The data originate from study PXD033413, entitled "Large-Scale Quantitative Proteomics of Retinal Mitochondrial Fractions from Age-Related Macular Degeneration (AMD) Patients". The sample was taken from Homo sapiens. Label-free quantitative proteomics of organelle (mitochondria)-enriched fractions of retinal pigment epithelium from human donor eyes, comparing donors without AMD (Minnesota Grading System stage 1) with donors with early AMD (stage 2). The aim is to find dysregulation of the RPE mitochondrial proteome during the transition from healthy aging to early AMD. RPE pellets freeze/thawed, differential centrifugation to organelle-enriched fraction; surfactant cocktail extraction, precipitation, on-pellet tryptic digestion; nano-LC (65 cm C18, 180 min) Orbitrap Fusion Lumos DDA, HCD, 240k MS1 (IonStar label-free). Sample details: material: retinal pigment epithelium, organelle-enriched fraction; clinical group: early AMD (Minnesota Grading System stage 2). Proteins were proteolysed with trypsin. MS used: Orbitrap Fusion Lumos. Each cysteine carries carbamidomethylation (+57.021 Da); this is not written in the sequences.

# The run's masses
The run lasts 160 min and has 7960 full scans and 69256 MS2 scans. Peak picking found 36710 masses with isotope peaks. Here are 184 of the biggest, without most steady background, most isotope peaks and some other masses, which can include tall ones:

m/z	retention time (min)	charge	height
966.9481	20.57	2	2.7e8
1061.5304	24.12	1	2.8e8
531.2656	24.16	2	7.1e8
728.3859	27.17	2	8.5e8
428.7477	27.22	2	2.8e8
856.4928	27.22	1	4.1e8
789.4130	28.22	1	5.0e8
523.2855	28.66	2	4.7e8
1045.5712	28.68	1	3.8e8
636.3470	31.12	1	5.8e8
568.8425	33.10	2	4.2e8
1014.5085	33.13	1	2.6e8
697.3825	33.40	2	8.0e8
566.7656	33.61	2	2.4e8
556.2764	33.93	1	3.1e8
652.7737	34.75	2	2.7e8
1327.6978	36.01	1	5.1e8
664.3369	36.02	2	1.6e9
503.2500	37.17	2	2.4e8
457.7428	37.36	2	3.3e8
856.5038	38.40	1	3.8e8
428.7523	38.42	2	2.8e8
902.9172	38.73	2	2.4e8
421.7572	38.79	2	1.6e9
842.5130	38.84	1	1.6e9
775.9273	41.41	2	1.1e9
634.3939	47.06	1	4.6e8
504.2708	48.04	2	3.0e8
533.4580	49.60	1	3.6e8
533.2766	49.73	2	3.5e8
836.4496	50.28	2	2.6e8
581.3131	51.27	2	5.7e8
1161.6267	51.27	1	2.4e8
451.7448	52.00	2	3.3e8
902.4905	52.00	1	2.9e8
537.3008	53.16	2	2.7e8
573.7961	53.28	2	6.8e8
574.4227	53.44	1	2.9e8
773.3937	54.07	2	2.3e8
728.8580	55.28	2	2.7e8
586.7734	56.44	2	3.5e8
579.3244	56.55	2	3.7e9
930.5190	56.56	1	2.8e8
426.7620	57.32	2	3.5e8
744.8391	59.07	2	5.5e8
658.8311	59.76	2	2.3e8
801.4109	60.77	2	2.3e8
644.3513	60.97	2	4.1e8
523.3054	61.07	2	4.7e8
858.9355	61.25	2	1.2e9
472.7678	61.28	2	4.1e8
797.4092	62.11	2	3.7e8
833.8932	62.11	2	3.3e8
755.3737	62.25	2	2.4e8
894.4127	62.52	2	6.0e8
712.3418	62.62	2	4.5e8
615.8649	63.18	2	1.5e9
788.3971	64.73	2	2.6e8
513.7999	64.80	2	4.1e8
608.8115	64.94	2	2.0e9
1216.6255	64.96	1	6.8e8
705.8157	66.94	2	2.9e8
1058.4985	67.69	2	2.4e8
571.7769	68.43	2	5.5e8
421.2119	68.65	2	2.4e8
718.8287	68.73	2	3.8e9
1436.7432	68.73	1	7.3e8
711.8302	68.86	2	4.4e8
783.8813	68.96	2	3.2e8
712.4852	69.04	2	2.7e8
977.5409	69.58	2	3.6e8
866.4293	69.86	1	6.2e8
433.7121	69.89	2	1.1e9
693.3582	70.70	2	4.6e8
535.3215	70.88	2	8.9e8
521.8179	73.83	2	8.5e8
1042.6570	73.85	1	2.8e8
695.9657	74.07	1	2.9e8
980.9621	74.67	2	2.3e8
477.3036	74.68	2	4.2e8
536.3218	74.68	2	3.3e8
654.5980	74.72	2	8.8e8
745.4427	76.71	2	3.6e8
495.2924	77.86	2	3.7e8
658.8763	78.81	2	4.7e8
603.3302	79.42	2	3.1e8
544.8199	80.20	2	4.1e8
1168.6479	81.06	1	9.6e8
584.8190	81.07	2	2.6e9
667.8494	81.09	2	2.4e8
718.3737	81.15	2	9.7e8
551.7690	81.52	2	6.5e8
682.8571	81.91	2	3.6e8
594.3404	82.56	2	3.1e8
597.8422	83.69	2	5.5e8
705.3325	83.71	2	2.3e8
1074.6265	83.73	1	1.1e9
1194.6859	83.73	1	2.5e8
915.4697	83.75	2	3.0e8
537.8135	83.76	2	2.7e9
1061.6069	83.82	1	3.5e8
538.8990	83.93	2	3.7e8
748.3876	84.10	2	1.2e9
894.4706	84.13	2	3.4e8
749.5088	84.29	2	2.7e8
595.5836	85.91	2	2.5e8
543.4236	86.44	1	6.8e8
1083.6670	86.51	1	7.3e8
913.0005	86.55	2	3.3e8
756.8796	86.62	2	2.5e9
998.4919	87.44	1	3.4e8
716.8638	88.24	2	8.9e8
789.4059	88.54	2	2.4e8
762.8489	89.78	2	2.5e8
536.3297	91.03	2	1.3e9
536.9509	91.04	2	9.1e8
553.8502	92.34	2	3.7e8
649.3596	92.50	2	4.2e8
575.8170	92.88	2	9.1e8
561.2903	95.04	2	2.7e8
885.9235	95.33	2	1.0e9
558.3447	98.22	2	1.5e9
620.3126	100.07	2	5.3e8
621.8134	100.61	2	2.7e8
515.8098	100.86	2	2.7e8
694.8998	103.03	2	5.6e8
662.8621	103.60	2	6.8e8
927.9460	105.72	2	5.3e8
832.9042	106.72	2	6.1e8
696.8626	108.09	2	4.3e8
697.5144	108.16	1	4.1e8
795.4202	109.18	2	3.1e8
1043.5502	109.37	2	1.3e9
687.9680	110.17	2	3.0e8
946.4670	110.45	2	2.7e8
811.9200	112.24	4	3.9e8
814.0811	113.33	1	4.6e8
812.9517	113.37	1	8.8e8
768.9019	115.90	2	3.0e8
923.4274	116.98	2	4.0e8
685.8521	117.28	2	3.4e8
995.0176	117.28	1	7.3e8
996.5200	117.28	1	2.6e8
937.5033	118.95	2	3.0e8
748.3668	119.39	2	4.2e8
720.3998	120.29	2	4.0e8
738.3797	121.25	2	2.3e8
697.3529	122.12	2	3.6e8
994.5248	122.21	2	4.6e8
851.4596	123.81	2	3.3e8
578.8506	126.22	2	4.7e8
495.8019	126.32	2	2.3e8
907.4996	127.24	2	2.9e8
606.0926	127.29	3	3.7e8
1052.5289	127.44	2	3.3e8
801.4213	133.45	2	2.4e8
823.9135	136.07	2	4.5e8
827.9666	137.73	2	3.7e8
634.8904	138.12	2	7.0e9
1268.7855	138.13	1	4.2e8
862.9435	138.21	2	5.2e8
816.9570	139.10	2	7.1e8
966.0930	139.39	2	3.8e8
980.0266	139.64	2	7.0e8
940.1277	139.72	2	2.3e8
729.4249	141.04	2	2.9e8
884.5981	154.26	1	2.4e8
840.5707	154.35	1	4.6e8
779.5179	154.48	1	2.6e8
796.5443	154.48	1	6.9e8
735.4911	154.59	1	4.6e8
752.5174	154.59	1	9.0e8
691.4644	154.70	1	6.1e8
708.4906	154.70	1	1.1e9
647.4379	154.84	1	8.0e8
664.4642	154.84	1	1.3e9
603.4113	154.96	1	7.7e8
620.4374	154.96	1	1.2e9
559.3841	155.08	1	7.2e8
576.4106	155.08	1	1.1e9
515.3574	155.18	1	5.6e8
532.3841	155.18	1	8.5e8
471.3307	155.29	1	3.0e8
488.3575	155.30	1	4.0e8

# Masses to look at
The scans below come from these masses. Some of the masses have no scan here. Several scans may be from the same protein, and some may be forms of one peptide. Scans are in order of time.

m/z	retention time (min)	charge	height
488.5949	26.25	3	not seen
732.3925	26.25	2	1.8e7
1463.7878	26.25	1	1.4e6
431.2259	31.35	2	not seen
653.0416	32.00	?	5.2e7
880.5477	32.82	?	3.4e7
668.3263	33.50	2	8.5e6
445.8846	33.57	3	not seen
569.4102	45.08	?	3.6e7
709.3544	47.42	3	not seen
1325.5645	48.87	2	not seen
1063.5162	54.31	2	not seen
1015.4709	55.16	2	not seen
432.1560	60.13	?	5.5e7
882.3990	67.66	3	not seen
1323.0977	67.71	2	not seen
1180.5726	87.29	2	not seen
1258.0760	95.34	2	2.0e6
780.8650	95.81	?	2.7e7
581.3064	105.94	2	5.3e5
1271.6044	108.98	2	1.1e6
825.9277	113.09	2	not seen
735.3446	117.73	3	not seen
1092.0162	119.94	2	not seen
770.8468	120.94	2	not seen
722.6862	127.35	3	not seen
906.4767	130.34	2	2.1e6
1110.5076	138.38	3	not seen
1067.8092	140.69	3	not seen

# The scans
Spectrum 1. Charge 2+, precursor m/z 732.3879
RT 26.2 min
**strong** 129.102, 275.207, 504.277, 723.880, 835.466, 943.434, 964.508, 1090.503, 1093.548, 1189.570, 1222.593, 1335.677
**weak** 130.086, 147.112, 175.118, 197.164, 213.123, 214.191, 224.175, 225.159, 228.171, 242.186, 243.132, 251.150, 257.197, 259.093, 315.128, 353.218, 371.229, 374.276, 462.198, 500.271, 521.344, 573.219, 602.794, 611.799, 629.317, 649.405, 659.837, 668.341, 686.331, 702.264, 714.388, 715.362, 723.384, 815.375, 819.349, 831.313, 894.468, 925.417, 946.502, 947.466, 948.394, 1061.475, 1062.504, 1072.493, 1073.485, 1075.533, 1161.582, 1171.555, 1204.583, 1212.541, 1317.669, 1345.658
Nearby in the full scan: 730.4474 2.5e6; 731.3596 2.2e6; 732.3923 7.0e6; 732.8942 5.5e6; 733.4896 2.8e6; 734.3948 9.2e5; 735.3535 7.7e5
Peak identities:
129.102	y1-H2O
1222.593	y10
1189.570	b10
1335.677	y11
275.207	y2
1090.503	b9
1093.548	y9
723.880	parent-NH3++
835.466	y7
943.434	b8
964.508	y8
668.341	y11++
723.384	parent-H2O++
147.112	y1
242.186	b2
815.375	b7
257.197	y2-H2O
1204.583	y10-H2O
371.229	b3
629.317	b5
1317.669	b11
521.344	y4
130.086	y1-NH3
374.276	y3
228.171	int VK
353.218	b3-H2O
649.405	y5
1161.582	a10
1062.504	a9
500.271	b4
1073.485	b9-NH3
1072.493	b9-H2O
1171.555	b10-H2O
1075.533	y9-H2O
602.794	y10-H2O++
224.175	b2-H2O
462.198	int GEQF
611.799	y10++
686.331	b6
946.502	y8-H2O
315.128	int GEQ
925.417	b8-H2O
214.191	a2
259.093	int EE
225.159	b2-NH3
243.132	int LE
Proposed sequence: KLEEEGEQFVKK (very high, 99%)

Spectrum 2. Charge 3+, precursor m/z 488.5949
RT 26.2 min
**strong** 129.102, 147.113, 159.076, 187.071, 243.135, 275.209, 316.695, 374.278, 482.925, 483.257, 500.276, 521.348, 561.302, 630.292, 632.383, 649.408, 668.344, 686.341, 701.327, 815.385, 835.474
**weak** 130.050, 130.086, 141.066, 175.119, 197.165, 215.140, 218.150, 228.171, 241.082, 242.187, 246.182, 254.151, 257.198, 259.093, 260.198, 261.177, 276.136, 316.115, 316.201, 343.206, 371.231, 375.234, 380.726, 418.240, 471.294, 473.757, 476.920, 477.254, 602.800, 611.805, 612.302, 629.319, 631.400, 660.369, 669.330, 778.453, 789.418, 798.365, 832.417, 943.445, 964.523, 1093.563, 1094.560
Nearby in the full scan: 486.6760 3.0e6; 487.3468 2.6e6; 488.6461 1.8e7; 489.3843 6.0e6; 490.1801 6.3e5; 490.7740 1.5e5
The same neutral mass as scan 1, at another charge and at about the same time. Recurring here: that scan's y3, y4, y5, y7, y8, y9, y10++ and y11++.
Peak identities:
129.102	y1-H2O
521.348	y4
275.209	y2
483.257	parent-NH3+++ iso1
147.113	y1
482.925	parent-NH3+++
686.341	b6
668.344	y11++
815.385	b7
649.408	y5
632.383	y5-NH3
374.278	y3
835.474	y7
243.135	int LE
500.276	b4
316.695	y5-NH3++
130.086	y1-NH3
943.445	b8
602.800	y10-H2O++
612.302	y10++ iso1
629.319	b5
215.140	int LE-CO
611.805	y10++
276.136	int QF
259.093	int EE
228.171	int VK
964.523	y8
371.231	b3
257.198	y2-H2O
242.187	b2
418.240	y7++
241.082	int EE-H2O
1094.560	y9 iso1
798.365	b7-NH3
1093.563	y9
380.726	y6-H2O++
473.757	y8-H2O++
778.453	y6
261.177	y4++
Proposed sequence: KLEEEGEQFVKK (very high, 99%)
Probably mixed in: GEEVGELSR [z=2] - y1 175.119, b2 187.071, b3 316.115, y5 561.302, y6 660.369, y7 789.418

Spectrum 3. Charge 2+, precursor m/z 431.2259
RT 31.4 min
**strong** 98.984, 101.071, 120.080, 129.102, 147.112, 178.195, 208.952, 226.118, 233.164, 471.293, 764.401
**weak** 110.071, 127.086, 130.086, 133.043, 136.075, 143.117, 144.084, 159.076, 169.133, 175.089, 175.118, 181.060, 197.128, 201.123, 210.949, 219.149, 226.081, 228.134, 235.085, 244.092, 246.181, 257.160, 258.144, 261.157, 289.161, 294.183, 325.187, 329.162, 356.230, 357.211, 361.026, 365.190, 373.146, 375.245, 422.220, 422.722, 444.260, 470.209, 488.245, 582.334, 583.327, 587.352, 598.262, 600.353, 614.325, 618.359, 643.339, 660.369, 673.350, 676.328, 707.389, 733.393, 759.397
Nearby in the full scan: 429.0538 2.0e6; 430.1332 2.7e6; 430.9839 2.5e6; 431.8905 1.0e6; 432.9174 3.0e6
Peak identities:
120.080	Imm-F
471.293	y4
129.102	y1-H2O
147.112	y1
101.071	a1
325.187	int PQV
130.086	y1-NH3
618.359	y5
246.181	y2
422.220	parent-H2O++
598.262	b5-H2O
226.081	b2-H2O
357.211	y3-NH3
733.393	y6
356.230	y3-H2O
470.209	b4-H2O
244.092	b2
373.146	b3-H2O
Proposed sequence: QDFPQVK (very high, 99%)

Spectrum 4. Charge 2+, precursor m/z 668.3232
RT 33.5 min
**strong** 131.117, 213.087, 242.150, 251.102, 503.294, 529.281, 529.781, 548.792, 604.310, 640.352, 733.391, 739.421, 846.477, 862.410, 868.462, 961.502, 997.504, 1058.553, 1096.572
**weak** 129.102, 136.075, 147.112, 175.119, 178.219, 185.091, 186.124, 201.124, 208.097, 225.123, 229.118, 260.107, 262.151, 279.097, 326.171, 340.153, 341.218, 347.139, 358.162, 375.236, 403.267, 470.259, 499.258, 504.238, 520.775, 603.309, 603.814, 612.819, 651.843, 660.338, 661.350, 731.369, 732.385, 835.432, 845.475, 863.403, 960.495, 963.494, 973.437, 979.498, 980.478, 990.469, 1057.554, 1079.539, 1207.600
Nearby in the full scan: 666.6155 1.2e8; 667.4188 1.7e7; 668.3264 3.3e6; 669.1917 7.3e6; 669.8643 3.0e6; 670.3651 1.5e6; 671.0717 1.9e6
Peak identities:
251.102	a2
529.281	y10++
732.385	y7
845.475	y8
960.495	y9
661.350	y6
1057.554	y10
520.775	y10-NH3++
136.075	Imm-Y
147.112	y1
129.102	y1-H2O
279.097	b2
403.267	y4
Proposed sequence: DYPDLAEEAGKK (very high, 99%)
Probably mixed in: ESMQMQVEAER [z=2] - y1 175.119, y4 504.238, y5 603.309, y6 731.369, y7 862.410, y8 990.469

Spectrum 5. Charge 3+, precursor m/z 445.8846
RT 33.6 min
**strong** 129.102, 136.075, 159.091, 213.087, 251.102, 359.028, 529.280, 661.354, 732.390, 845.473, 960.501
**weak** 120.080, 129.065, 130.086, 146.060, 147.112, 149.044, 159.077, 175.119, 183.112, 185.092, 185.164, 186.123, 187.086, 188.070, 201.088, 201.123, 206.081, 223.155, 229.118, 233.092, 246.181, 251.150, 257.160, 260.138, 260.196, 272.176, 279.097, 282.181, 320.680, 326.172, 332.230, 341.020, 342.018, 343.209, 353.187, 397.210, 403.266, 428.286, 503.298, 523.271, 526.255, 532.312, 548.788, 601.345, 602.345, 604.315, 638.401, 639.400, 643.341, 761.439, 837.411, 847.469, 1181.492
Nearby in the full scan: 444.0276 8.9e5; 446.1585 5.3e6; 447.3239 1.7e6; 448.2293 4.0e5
Same neutral mass as scan 4, at another charge and at about the same time. The peaks in common include that scan's b2, y1, y4, y6, y7, y8, y9 and y10++.
Peak identities:
251.102	a2
213.087	int PD
960.501	y9
732.390	y7
845.473	y8
529.280	y10++
136.075	Imm-Y
129.102	y1-H2O
661.354	y6
185.092	int PD-CO
147.112	y1
403.266	y4
326.172	int PDL
201.123	int DL-CO
532.312	y5
332.230	y3
397.210	int PDLA
186.123	int GK
526.255	int PDLAE
353.187	y10+++
279.097	b2
130.086	y1-NH3
257.160	int AGK
643.341	y6-H2O
229.118	int DL
129.065	int AG
201.088	int AE
Proposed sequence: DYPDLAEEAGKK (very high, 99%)

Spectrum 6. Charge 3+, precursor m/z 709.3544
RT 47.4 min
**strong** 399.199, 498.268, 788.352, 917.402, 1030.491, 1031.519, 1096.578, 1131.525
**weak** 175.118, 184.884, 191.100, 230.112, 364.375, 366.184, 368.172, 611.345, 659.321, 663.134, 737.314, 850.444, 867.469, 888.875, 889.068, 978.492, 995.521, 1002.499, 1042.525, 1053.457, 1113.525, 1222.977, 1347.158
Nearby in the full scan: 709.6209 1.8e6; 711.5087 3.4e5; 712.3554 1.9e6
Peak identities:
917.402	b7
1030.491	b8
399.199	y3
788.352	b6
1096.578	y9
498.268	y4
1131.525	b9
850.444	y7-NH3
1002.499	a8
611.345	y5
659.321	b5
867.469	y7
995.521	y8
978.492	y8-NH3
230.112	int TQ
1113.525	b9-H2O
191.100	y3-H2O++
Proposed sequence: LREEMEEITQQQLVHDK (very high, 98%)

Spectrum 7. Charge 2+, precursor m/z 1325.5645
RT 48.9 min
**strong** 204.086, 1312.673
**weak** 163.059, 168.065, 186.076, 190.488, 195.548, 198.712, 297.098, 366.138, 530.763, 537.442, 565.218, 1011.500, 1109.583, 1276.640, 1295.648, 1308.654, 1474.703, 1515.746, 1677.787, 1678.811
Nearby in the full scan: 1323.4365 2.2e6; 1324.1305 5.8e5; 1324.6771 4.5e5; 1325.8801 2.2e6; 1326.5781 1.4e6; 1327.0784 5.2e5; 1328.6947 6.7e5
Peak identities: no assignments
Proposed sequence: no peptide assigned

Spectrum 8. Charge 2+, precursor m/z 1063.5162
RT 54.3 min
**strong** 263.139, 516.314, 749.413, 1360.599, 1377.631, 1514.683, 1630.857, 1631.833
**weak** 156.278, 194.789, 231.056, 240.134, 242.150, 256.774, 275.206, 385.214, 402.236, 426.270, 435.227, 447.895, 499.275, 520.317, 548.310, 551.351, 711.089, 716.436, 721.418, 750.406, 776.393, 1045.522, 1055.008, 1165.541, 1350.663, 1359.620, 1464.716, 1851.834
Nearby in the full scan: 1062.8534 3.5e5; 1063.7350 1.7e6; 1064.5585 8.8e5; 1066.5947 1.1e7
Peak identities:
1377.631	y11
749.413	b6
1514.683	y12
1360.599	y11-NH3
721.418	a6
242.150	int LQ
426.270	b4
1165.541	y9
1055.008	parent-NH3++
275.206	y2
1359.620	y11-H2O
1851.834	b15
1350.663	b11
1464.716	b12
776.393	y6
Proposed sequence: LALQWHPDNFQNEEEKK (high, 90%)

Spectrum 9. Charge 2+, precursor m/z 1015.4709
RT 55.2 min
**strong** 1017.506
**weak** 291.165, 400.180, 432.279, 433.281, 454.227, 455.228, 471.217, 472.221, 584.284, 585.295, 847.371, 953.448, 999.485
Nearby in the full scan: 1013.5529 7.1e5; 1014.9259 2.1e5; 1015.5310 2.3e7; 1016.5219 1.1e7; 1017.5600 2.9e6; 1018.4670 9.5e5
Peak identities:
1017.506	y9
999.485	y9-H2O
Proposed sequence: TGAHSRGSVCSVCGEPRGR (low, 60%) or other (low, 40%)

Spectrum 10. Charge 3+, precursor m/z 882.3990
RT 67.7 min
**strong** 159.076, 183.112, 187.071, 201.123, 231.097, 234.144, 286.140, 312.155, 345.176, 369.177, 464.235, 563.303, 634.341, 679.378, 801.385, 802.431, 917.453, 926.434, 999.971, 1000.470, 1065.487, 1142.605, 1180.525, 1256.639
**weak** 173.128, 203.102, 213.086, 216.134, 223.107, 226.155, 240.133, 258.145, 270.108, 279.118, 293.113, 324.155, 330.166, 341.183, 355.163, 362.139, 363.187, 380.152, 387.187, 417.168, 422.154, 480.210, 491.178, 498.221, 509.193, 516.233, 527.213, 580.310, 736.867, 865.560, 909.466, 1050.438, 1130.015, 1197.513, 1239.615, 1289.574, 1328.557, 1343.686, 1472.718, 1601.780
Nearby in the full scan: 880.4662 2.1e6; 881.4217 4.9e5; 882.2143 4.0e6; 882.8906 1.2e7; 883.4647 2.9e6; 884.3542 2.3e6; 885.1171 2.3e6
Peak identities:
802.431	y8
1142.605	y11
187.071	b2
464.235	y4
1000.470	y18++ iso1
234.144	y2
231.097	int TE
159.076	a2
926.434	y17++
999.971	y18++
917.453	y9
201.123	int VT
286.140	b3
1065.487	y19++
312.155	int EVT-H2O
369.177	b4-H2O
563.303	y5
1180.525	y21++
634.341	y6
183.112	int VT-H2O
1256.639	y12
801.385	y15++
345.176	y3-H2O
362.139	int TEM
1343.686	y13
387.187	b4
1472.718	y14
498.221	b5-H2O
203.102	int TE-CO
1130.015	y20++
226.155	int PK
363.187	y3
580.310	int PKDPAA
173.128	int VT-CO
1197.513	b22-H2O++
293.113	int YE
736.867	y14++
516.233	b5
1601.780	y15
213.086	int DP
1239.615	y12-NH3
330.166	int EVT
240.133	int PAA
422.154	int YEE
341.183	int PKD
355.163	int DPAA
216.134	y2-H2O
258.145	a3
527.213	int FSYE
279.118	int MF
Proposed sequence: GEVTEMFSYEESNPKDPAAVTESK (very high, 99%)

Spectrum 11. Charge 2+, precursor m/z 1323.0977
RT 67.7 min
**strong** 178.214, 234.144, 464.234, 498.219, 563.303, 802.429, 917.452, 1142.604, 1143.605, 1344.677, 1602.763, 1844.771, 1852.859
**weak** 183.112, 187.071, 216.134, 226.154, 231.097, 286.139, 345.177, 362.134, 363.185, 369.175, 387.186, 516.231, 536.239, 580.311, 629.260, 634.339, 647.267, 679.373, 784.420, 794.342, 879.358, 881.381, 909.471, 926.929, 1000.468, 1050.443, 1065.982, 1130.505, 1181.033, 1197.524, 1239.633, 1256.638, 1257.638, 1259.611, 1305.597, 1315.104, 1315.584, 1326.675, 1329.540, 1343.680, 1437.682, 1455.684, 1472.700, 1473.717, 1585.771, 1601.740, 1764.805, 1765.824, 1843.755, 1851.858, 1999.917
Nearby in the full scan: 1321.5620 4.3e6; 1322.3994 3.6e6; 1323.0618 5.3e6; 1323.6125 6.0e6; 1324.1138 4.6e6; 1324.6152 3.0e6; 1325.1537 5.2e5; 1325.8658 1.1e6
The same neutral mass as scan 10, in a different charge state and at about the same time. Recurring here: scan 10's y5, y6, y8, y9, y11, y12, y13 and y14.
Peak identities:
802.429	y8
1143.605	y11 iso1
464.234	y4
1142.604	y11
234.144	y2
917.452	y9
498.219	b5-H2O
563.303	y5
1344.677	y13 iso1
634.339	y6
1343.680	y13
286.139	b3
516.231	b5
647.267	b6
345.177	y3-H2O
1601.740	y15
1472.700	y14
1257.638	y12 iso1
387.186	b4
1851.858	y17
794.342	b7
629.260	b6-H2O
363.185	y3
1256.638	y12
187.071	b2
231.097	int TE
1764.805	y16
362.134	int TEM
1197.524	b22-H2O++
1843.755	b16
369.175	b4-H2O
226.154	int PK
580.311	int PKDPAA
784.420	y8-H2O
216.134	y2-H2O
1239.633	y12-NH3
881.381	b8
1455.684	y14-NH3
Proposed sequence: GEVTEMFSYEESNPKDPAAVTESK (very high, 99%)

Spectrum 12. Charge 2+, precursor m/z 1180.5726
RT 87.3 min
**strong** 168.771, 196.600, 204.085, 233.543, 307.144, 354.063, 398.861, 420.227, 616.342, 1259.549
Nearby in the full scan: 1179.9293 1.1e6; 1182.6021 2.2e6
Peak identities:
307.144	y2
1259.549	b10
420.227	y3
616.342	y5
Proposed sequence: MLEPHSCQYILGVESPVICK (low, 60%) or other (low, 40%)

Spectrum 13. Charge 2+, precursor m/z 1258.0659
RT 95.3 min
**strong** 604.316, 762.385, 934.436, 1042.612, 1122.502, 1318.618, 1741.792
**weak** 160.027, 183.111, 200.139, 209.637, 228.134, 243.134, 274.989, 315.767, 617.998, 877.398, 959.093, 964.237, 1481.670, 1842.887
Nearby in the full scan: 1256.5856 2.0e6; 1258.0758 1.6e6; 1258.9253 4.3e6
Peak identities:
1318.618	y13
1741.792	y16
762.385	y7
1122.502	y11
604.316	y5
934.436	y9
228.134	b2
200.139	a2
1481.670	y14
877.398	y8
243.134	int IE
Proposed sequence: NIEGQMTPYYPVGMGN[Deamidated]GTPCSLK (high, 90%)

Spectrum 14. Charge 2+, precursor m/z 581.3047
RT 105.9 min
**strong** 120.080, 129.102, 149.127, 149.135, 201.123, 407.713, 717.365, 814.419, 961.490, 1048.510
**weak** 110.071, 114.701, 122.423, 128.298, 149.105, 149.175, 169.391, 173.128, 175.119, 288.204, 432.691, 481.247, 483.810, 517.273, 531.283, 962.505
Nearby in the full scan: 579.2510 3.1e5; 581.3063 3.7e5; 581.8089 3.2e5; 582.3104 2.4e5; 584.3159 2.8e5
Peak identities:
814.419	y6
120.080	Imm-F
407.713	y6++
1048.510	y8
717.365	y5
201.123	b2
961.490	y7
531.283	y4
175.119	y1
288.204	y2
173.128	a2
481.247	y7++
Proposed sequence: ISFPWNEIR (very high, 99%)

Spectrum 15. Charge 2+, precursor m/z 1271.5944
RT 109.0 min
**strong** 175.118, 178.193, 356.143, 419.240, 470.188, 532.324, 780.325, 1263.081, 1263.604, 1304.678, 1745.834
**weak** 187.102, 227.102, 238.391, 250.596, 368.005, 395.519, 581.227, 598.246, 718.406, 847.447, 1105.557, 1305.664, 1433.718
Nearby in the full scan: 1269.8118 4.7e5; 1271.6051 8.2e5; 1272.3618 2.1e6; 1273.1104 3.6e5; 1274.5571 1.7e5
Peak identities:
419.240	y3
1745.834	y14
470.188	int PEEN
1263.081	parent-NH3++
1304.678	y10
356.143	int PEE
532.324	y4
780.325	b7-NH3
175.118	y1
598.246	int PEENQ
1433.718	y11
718.406	y5
847.447	y6
227.102	int PE
Proposed sequence: QAPEENQPTNESLQEEWIPFR (high, 90%)

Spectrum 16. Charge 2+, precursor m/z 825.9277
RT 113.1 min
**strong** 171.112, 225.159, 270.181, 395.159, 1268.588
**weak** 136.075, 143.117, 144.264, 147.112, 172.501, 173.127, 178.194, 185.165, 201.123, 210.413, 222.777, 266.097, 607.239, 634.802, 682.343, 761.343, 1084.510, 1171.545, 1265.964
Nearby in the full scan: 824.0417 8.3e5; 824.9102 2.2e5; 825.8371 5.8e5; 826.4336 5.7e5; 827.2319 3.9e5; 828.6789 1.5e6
Peak identities:
1268.588	y11
270.181	b3
171.112	b2
1084.510	y9
143.117	a2
1171.545	y10
634.802	y11++
682.343	y5
Proposed sequence: VAVLPSSTDVSCLFR (high, 90%)

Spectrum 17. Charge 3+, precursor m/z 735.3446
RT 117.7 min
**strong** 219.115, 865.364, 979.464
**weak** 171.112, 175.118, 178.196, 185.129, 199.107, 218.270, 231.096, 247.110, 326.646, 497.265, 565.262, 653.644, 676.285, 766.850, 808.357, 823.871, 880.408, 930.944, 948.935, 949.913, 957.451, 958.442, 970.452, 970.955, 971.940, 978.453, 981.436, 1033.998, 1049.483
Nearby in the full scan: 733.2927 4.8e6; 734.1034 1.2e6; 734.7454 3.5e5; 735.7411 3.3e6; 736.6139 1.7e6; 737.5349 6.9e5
Peak identities: no assignments
Proposed sequence: no reliable match

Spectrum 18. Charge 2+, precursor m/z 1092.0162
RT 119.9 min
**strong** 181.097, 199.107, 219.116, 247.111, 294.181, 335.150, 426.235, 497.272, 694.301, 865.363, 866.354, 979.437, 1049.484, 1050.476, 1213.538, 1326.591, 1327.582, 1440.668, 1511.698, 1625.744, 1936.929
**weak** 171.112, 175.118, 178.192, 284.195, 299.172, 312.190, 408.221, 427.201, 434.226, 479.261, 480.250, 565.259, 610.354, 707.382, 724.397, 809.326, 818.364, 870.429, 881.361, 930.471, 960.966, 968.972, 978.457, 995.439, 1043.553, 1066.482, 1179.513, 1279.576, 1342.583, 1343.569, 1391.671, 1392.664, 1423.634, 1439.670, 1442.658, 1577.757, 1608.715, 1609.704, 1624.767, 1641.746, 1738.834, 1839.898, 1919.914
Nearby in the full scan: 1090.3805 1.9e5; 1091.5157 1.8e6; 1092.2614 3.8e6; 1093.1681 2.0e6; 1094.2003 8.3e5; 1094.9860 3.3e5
Peak identities:
1327.582	y11
219.116	a2
1625.744	y14
1440.668	y12
1050.476	y9
866.354	y7
497.272	int PTINA
1213.538	y10
1936.929	y17
979.437	y8
426.235	int PTIN
1511.698	y13
294.181	int PTI-H2O
247.111	b2
181.097	int PT-H2O
694.301	y5
199.107	int PT
335.150	y2
299.172	int INA
968.972	y17++
565.259	y4
1738.834	y15
171.112	int LG
610.354	int PTINAI
175.118	y1
312.190	int PTI
434.226	y3
809.326	y6
1919.914	y17-NH3
1423.634	y12-NH3
1839.898	y16
1608.715	y14-NH3
427.201	b4-H2O
Proposed sequence: M[Oxidation]VPTINAINYALGN[Deamidated]EMVCR (very high, 99%)

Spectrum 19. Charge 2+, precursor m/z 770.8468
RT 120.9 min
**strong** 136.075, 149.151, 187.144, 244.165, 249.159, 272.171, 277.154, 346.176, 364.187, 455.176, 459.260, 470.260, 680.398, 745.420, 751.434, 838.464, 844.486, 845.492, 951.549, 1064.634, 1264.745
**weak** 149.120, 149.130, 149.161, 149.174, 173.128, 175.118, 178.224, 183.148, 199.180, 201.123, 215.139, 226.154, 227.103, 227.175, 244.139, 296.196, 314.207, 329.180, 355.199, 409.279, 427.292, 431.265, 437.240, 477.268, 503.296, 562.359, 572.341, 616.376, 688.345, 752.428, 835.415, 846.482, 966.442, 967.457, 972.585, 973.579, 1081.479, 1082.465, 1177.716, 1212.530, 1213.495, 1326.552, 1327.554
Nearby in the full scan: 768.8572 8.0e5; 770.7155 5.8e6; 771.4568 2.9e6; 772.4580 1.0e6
Peak identities:
187.144	a2
272.171	y2
1327.554	y10 iso1
1081.479	y8
1326.552	y10
835.415	y6
966.442	y7
329.180	b3
215.139	b2
175.118	y1
1212.530	y9
688.345	y5
Proposed sequence: TLNMDMFTWEPR (high, 90%)

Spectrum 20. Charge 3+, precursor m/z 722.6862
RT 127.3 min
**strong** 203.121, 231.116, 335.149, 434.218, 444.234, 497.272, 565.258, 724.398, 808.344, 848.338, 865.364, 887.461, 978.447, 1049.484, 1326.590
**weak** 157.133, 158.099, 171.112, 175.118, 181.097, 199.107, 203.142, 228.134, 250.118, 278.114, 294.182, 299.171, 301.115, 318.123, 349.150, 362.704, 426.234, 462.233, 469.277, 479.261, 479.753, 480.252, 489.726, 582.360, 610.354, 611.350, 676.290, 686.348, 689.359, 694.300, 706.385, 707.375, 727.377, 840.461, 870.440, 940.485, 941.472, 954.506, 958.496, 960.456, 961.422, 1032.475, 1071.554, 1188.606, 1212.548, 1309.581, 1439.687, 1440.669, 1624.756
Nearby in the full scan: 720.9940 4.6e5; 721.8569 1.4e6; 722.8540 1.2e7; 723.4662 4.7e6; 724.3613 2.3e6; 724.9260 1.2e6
Relative to scan 18, this peptide measures about 16.98 Da lighter. Recurring here: scan 18's y1, y2, y3, y4 and y5.
Peak identities:
865.364	y7
978.447	y8
203.121	a2
808.344	y6
565.258	y4
1049.484	y9
497.272	int PTINA
1326.590	y11
434.218	y3
231.116	b2
335.149	y2
848.338	y7-NH3
694.300	y5
610.354	int PTINAI
1212.548	y10
426.234	int PTIN
175.118	y1
961.422	y8-NH3
727.377	b7
318.123	y2-NH3
299.171	int INA
171.112	int LG
199.107	int PT
250.118	int NY-CO
278.114	int NY
954.506	b9
349.150	int NYA
462.233	int AINY
181.097	int PT-H2O
228.134	int IN
1439.687	y12
1624.756	y14
676.290	y5-H2O
1188.606	b11
489.726	y8++
301.115	int GNE
840.461	b8
Proposed sequence: MVPTINAINYALGNEMVCR (very high, 99%)

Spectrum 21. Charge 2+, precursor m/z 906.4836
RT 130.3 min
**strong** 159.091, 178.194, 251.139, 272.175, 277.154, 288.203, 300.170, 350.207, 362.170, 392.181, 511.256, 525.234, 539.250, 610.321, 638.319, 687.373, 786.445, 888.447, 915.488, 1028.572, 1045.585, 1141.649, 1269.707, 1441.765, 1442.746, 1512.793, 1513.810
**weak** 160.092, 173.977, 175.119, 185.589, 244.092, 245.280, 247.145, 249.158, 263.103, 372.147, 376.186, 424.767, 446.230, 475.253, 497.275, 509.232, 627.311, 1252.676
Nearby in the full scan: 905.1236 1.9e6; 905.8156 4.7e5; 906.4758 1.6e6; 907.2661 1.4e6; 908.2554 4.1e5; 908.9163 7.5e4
Peak identities:
1028.572	y9
288.203	y2
915.488	y8
1512.793	y14
300.170	b2
1141.649	y10
1441.765	y13
272.175	a2
786.445	y7
1269.707	y11
687.373	y6
159.091	Imm-W
244.092	int DQ
1252.676	y11-NH3
175.119	y1
Proposed sequence: LWAGDQILEVNGIDLR (very high, 99%)

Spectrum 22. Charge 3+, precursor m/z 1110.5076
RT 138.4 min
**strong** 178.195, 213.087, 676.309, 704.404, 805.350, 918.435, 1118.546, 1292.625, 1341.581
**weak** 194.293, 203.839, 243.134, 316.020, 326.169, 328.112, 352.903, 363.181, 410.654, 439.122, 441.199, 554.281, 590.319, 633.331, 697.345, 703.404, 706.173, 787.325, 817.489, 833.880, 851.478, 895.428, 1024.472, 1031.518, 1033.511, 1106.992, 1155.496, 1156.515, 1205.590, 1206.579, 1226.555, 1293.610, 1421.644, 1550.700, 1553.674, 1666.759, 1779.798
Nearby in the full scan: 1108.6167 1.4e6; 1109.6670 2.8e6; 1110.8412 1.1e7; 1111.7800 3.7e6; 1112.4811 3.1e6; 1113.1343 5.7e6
Peak identities:
676.309	y6
805.350	y7
918.435	y8
1341.581	b11
1118.546	y10
1292.625	y12
213.087	int DP
1226.555	b10
1205.590	y11
1031.518	y9
1550.700	y14
1155.496	b9
1024.472	b8
328.112	int DPD
326.169	int PDL
1779.798	b15
1666.759	b14
1421.644	y13
895.428	b7
1553.674	b13
363.181	y3
697.345	int PDLLEE
833.880	b14++
633.331	b5
787.325	y7-H2O
441.199	int DPDL
243.134	int LE
Proposed sequence: KTQQFFDEMADPDLLEESSSLLEPSEMGR (very high, 99%)

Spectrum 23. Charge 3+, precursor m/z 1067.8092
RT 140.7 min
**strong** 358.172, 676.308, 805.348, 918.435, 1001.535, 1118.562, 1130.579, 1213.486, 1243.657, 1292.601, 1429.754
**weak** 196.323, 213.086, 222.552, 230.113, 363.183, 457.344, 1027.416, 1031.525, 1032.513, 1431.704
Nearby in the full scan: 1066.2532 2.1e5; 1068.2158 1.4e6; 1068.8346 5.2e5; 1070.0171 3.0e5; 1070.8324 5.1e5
Against scan 22, the neutral mass is about 128.10 Da lighter. The peaks in common include scan 22's y3, y6, y7, y8, y9, y10 and y12. Shifted by that mass: that scan's b9 to 1027.416 (b8 here), b11 to 1213.486 (b10 here).
Peak identities:
676.308	y6
805.348	y7
918.435	y8
1213.486	b10
358.172	b3
1292.601	y12
1118.562	y10
230.113	b2
1031.525	y9
1027.416	b8
363.183	y3
213.086	b2-NH3
Proposed sequence: TQQFFDEMADPDLLEESSSLLEPSEMGR (high, 90%)

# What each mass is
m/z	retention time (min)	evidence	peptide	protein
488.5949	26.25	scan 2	KLEEEGEQFVKK	SCP2
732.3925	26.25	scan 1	KLEEEGEQFVKK	SCP2
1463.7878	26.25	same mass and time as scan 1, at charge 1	KLEEEGEQFVKK	SCP2
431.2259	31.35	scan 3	QDFPQVK	RMND1
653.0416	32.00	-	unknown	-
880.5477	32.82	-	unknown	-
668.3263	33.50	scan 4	DYPDLAEEAGKK	SCP2
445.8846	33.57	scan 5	DYPDLAEEAGKK	SCP2
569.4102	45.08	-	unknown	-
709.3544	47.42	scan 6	LREEMEEITQQQLVHDK	MTOR
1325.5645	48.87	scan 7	unknown	-
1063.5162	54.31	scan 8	LALQWHPDNFQNEEEKK	DNAJC3
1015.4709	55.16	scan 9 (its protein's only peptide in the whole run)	TGAHSRGSVCSVCGEPRGR (uncertain)	FAM246A (or a close relative), if the peptide is right (rests on one peptide)
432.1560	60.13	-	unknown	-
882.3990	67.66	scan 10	GEVTEMFSYEESNPKDPAAVTESK	HM13
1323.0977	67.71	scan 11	GEVTEMFSYEESNPKDPAAVTESK	HM13
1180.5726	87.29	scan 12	MLEPHSCQYILGVESPVICK (uncertain)	ERLEC1, if the peptide is right
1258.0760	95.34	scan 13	NIEGQMTPYYPVGMGN[Deamidated]GTPCSLK	ERLEC1
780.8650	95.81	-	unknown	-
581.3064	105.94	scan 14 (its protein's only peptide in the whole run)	ISFPWNEIR	NF2 (rests on one peptide)
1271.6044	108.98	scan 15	QAPEENQPTNESLQEEWIPFR	PAFAH2
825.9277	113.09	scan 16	VAVLPSSTDVSCLFR	WWC2
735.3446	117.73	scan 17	unknown	-
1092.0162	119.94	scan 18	M[Oxidation]VPTINAINYALGN[Deamidated]EMVCR	RGR
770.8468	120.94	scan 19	TLNMDMFTWEPR	EDIL3
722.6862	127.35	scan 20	MVPTINAINYALGNEMVCR	RGR
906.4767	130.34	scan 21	LWAGDQILEVNGIDLR	MPDZ
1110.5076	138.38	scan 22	KTQQFFDEMADPDLLEESSSLLEPSEMGR	ATP6V0A1
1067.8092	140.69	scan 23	TQQFFDEMADPDLLEESSSLLEPSEMGR	ATP6V0A1

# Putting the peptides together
- Scans 1, 2, 4 and 5: 2 peptides of Sterol carrier protein 2 (SCP2, P22307). These scans cover residues 34-45 and 443-454 of its 547 residues.
- Scans 22 and 23: 2 peptides of V-type proton ATPase 116 kDa subunit a 1 (ATP6V0A1, Q93050). These scans cover residues 134-162 of its 837 residues.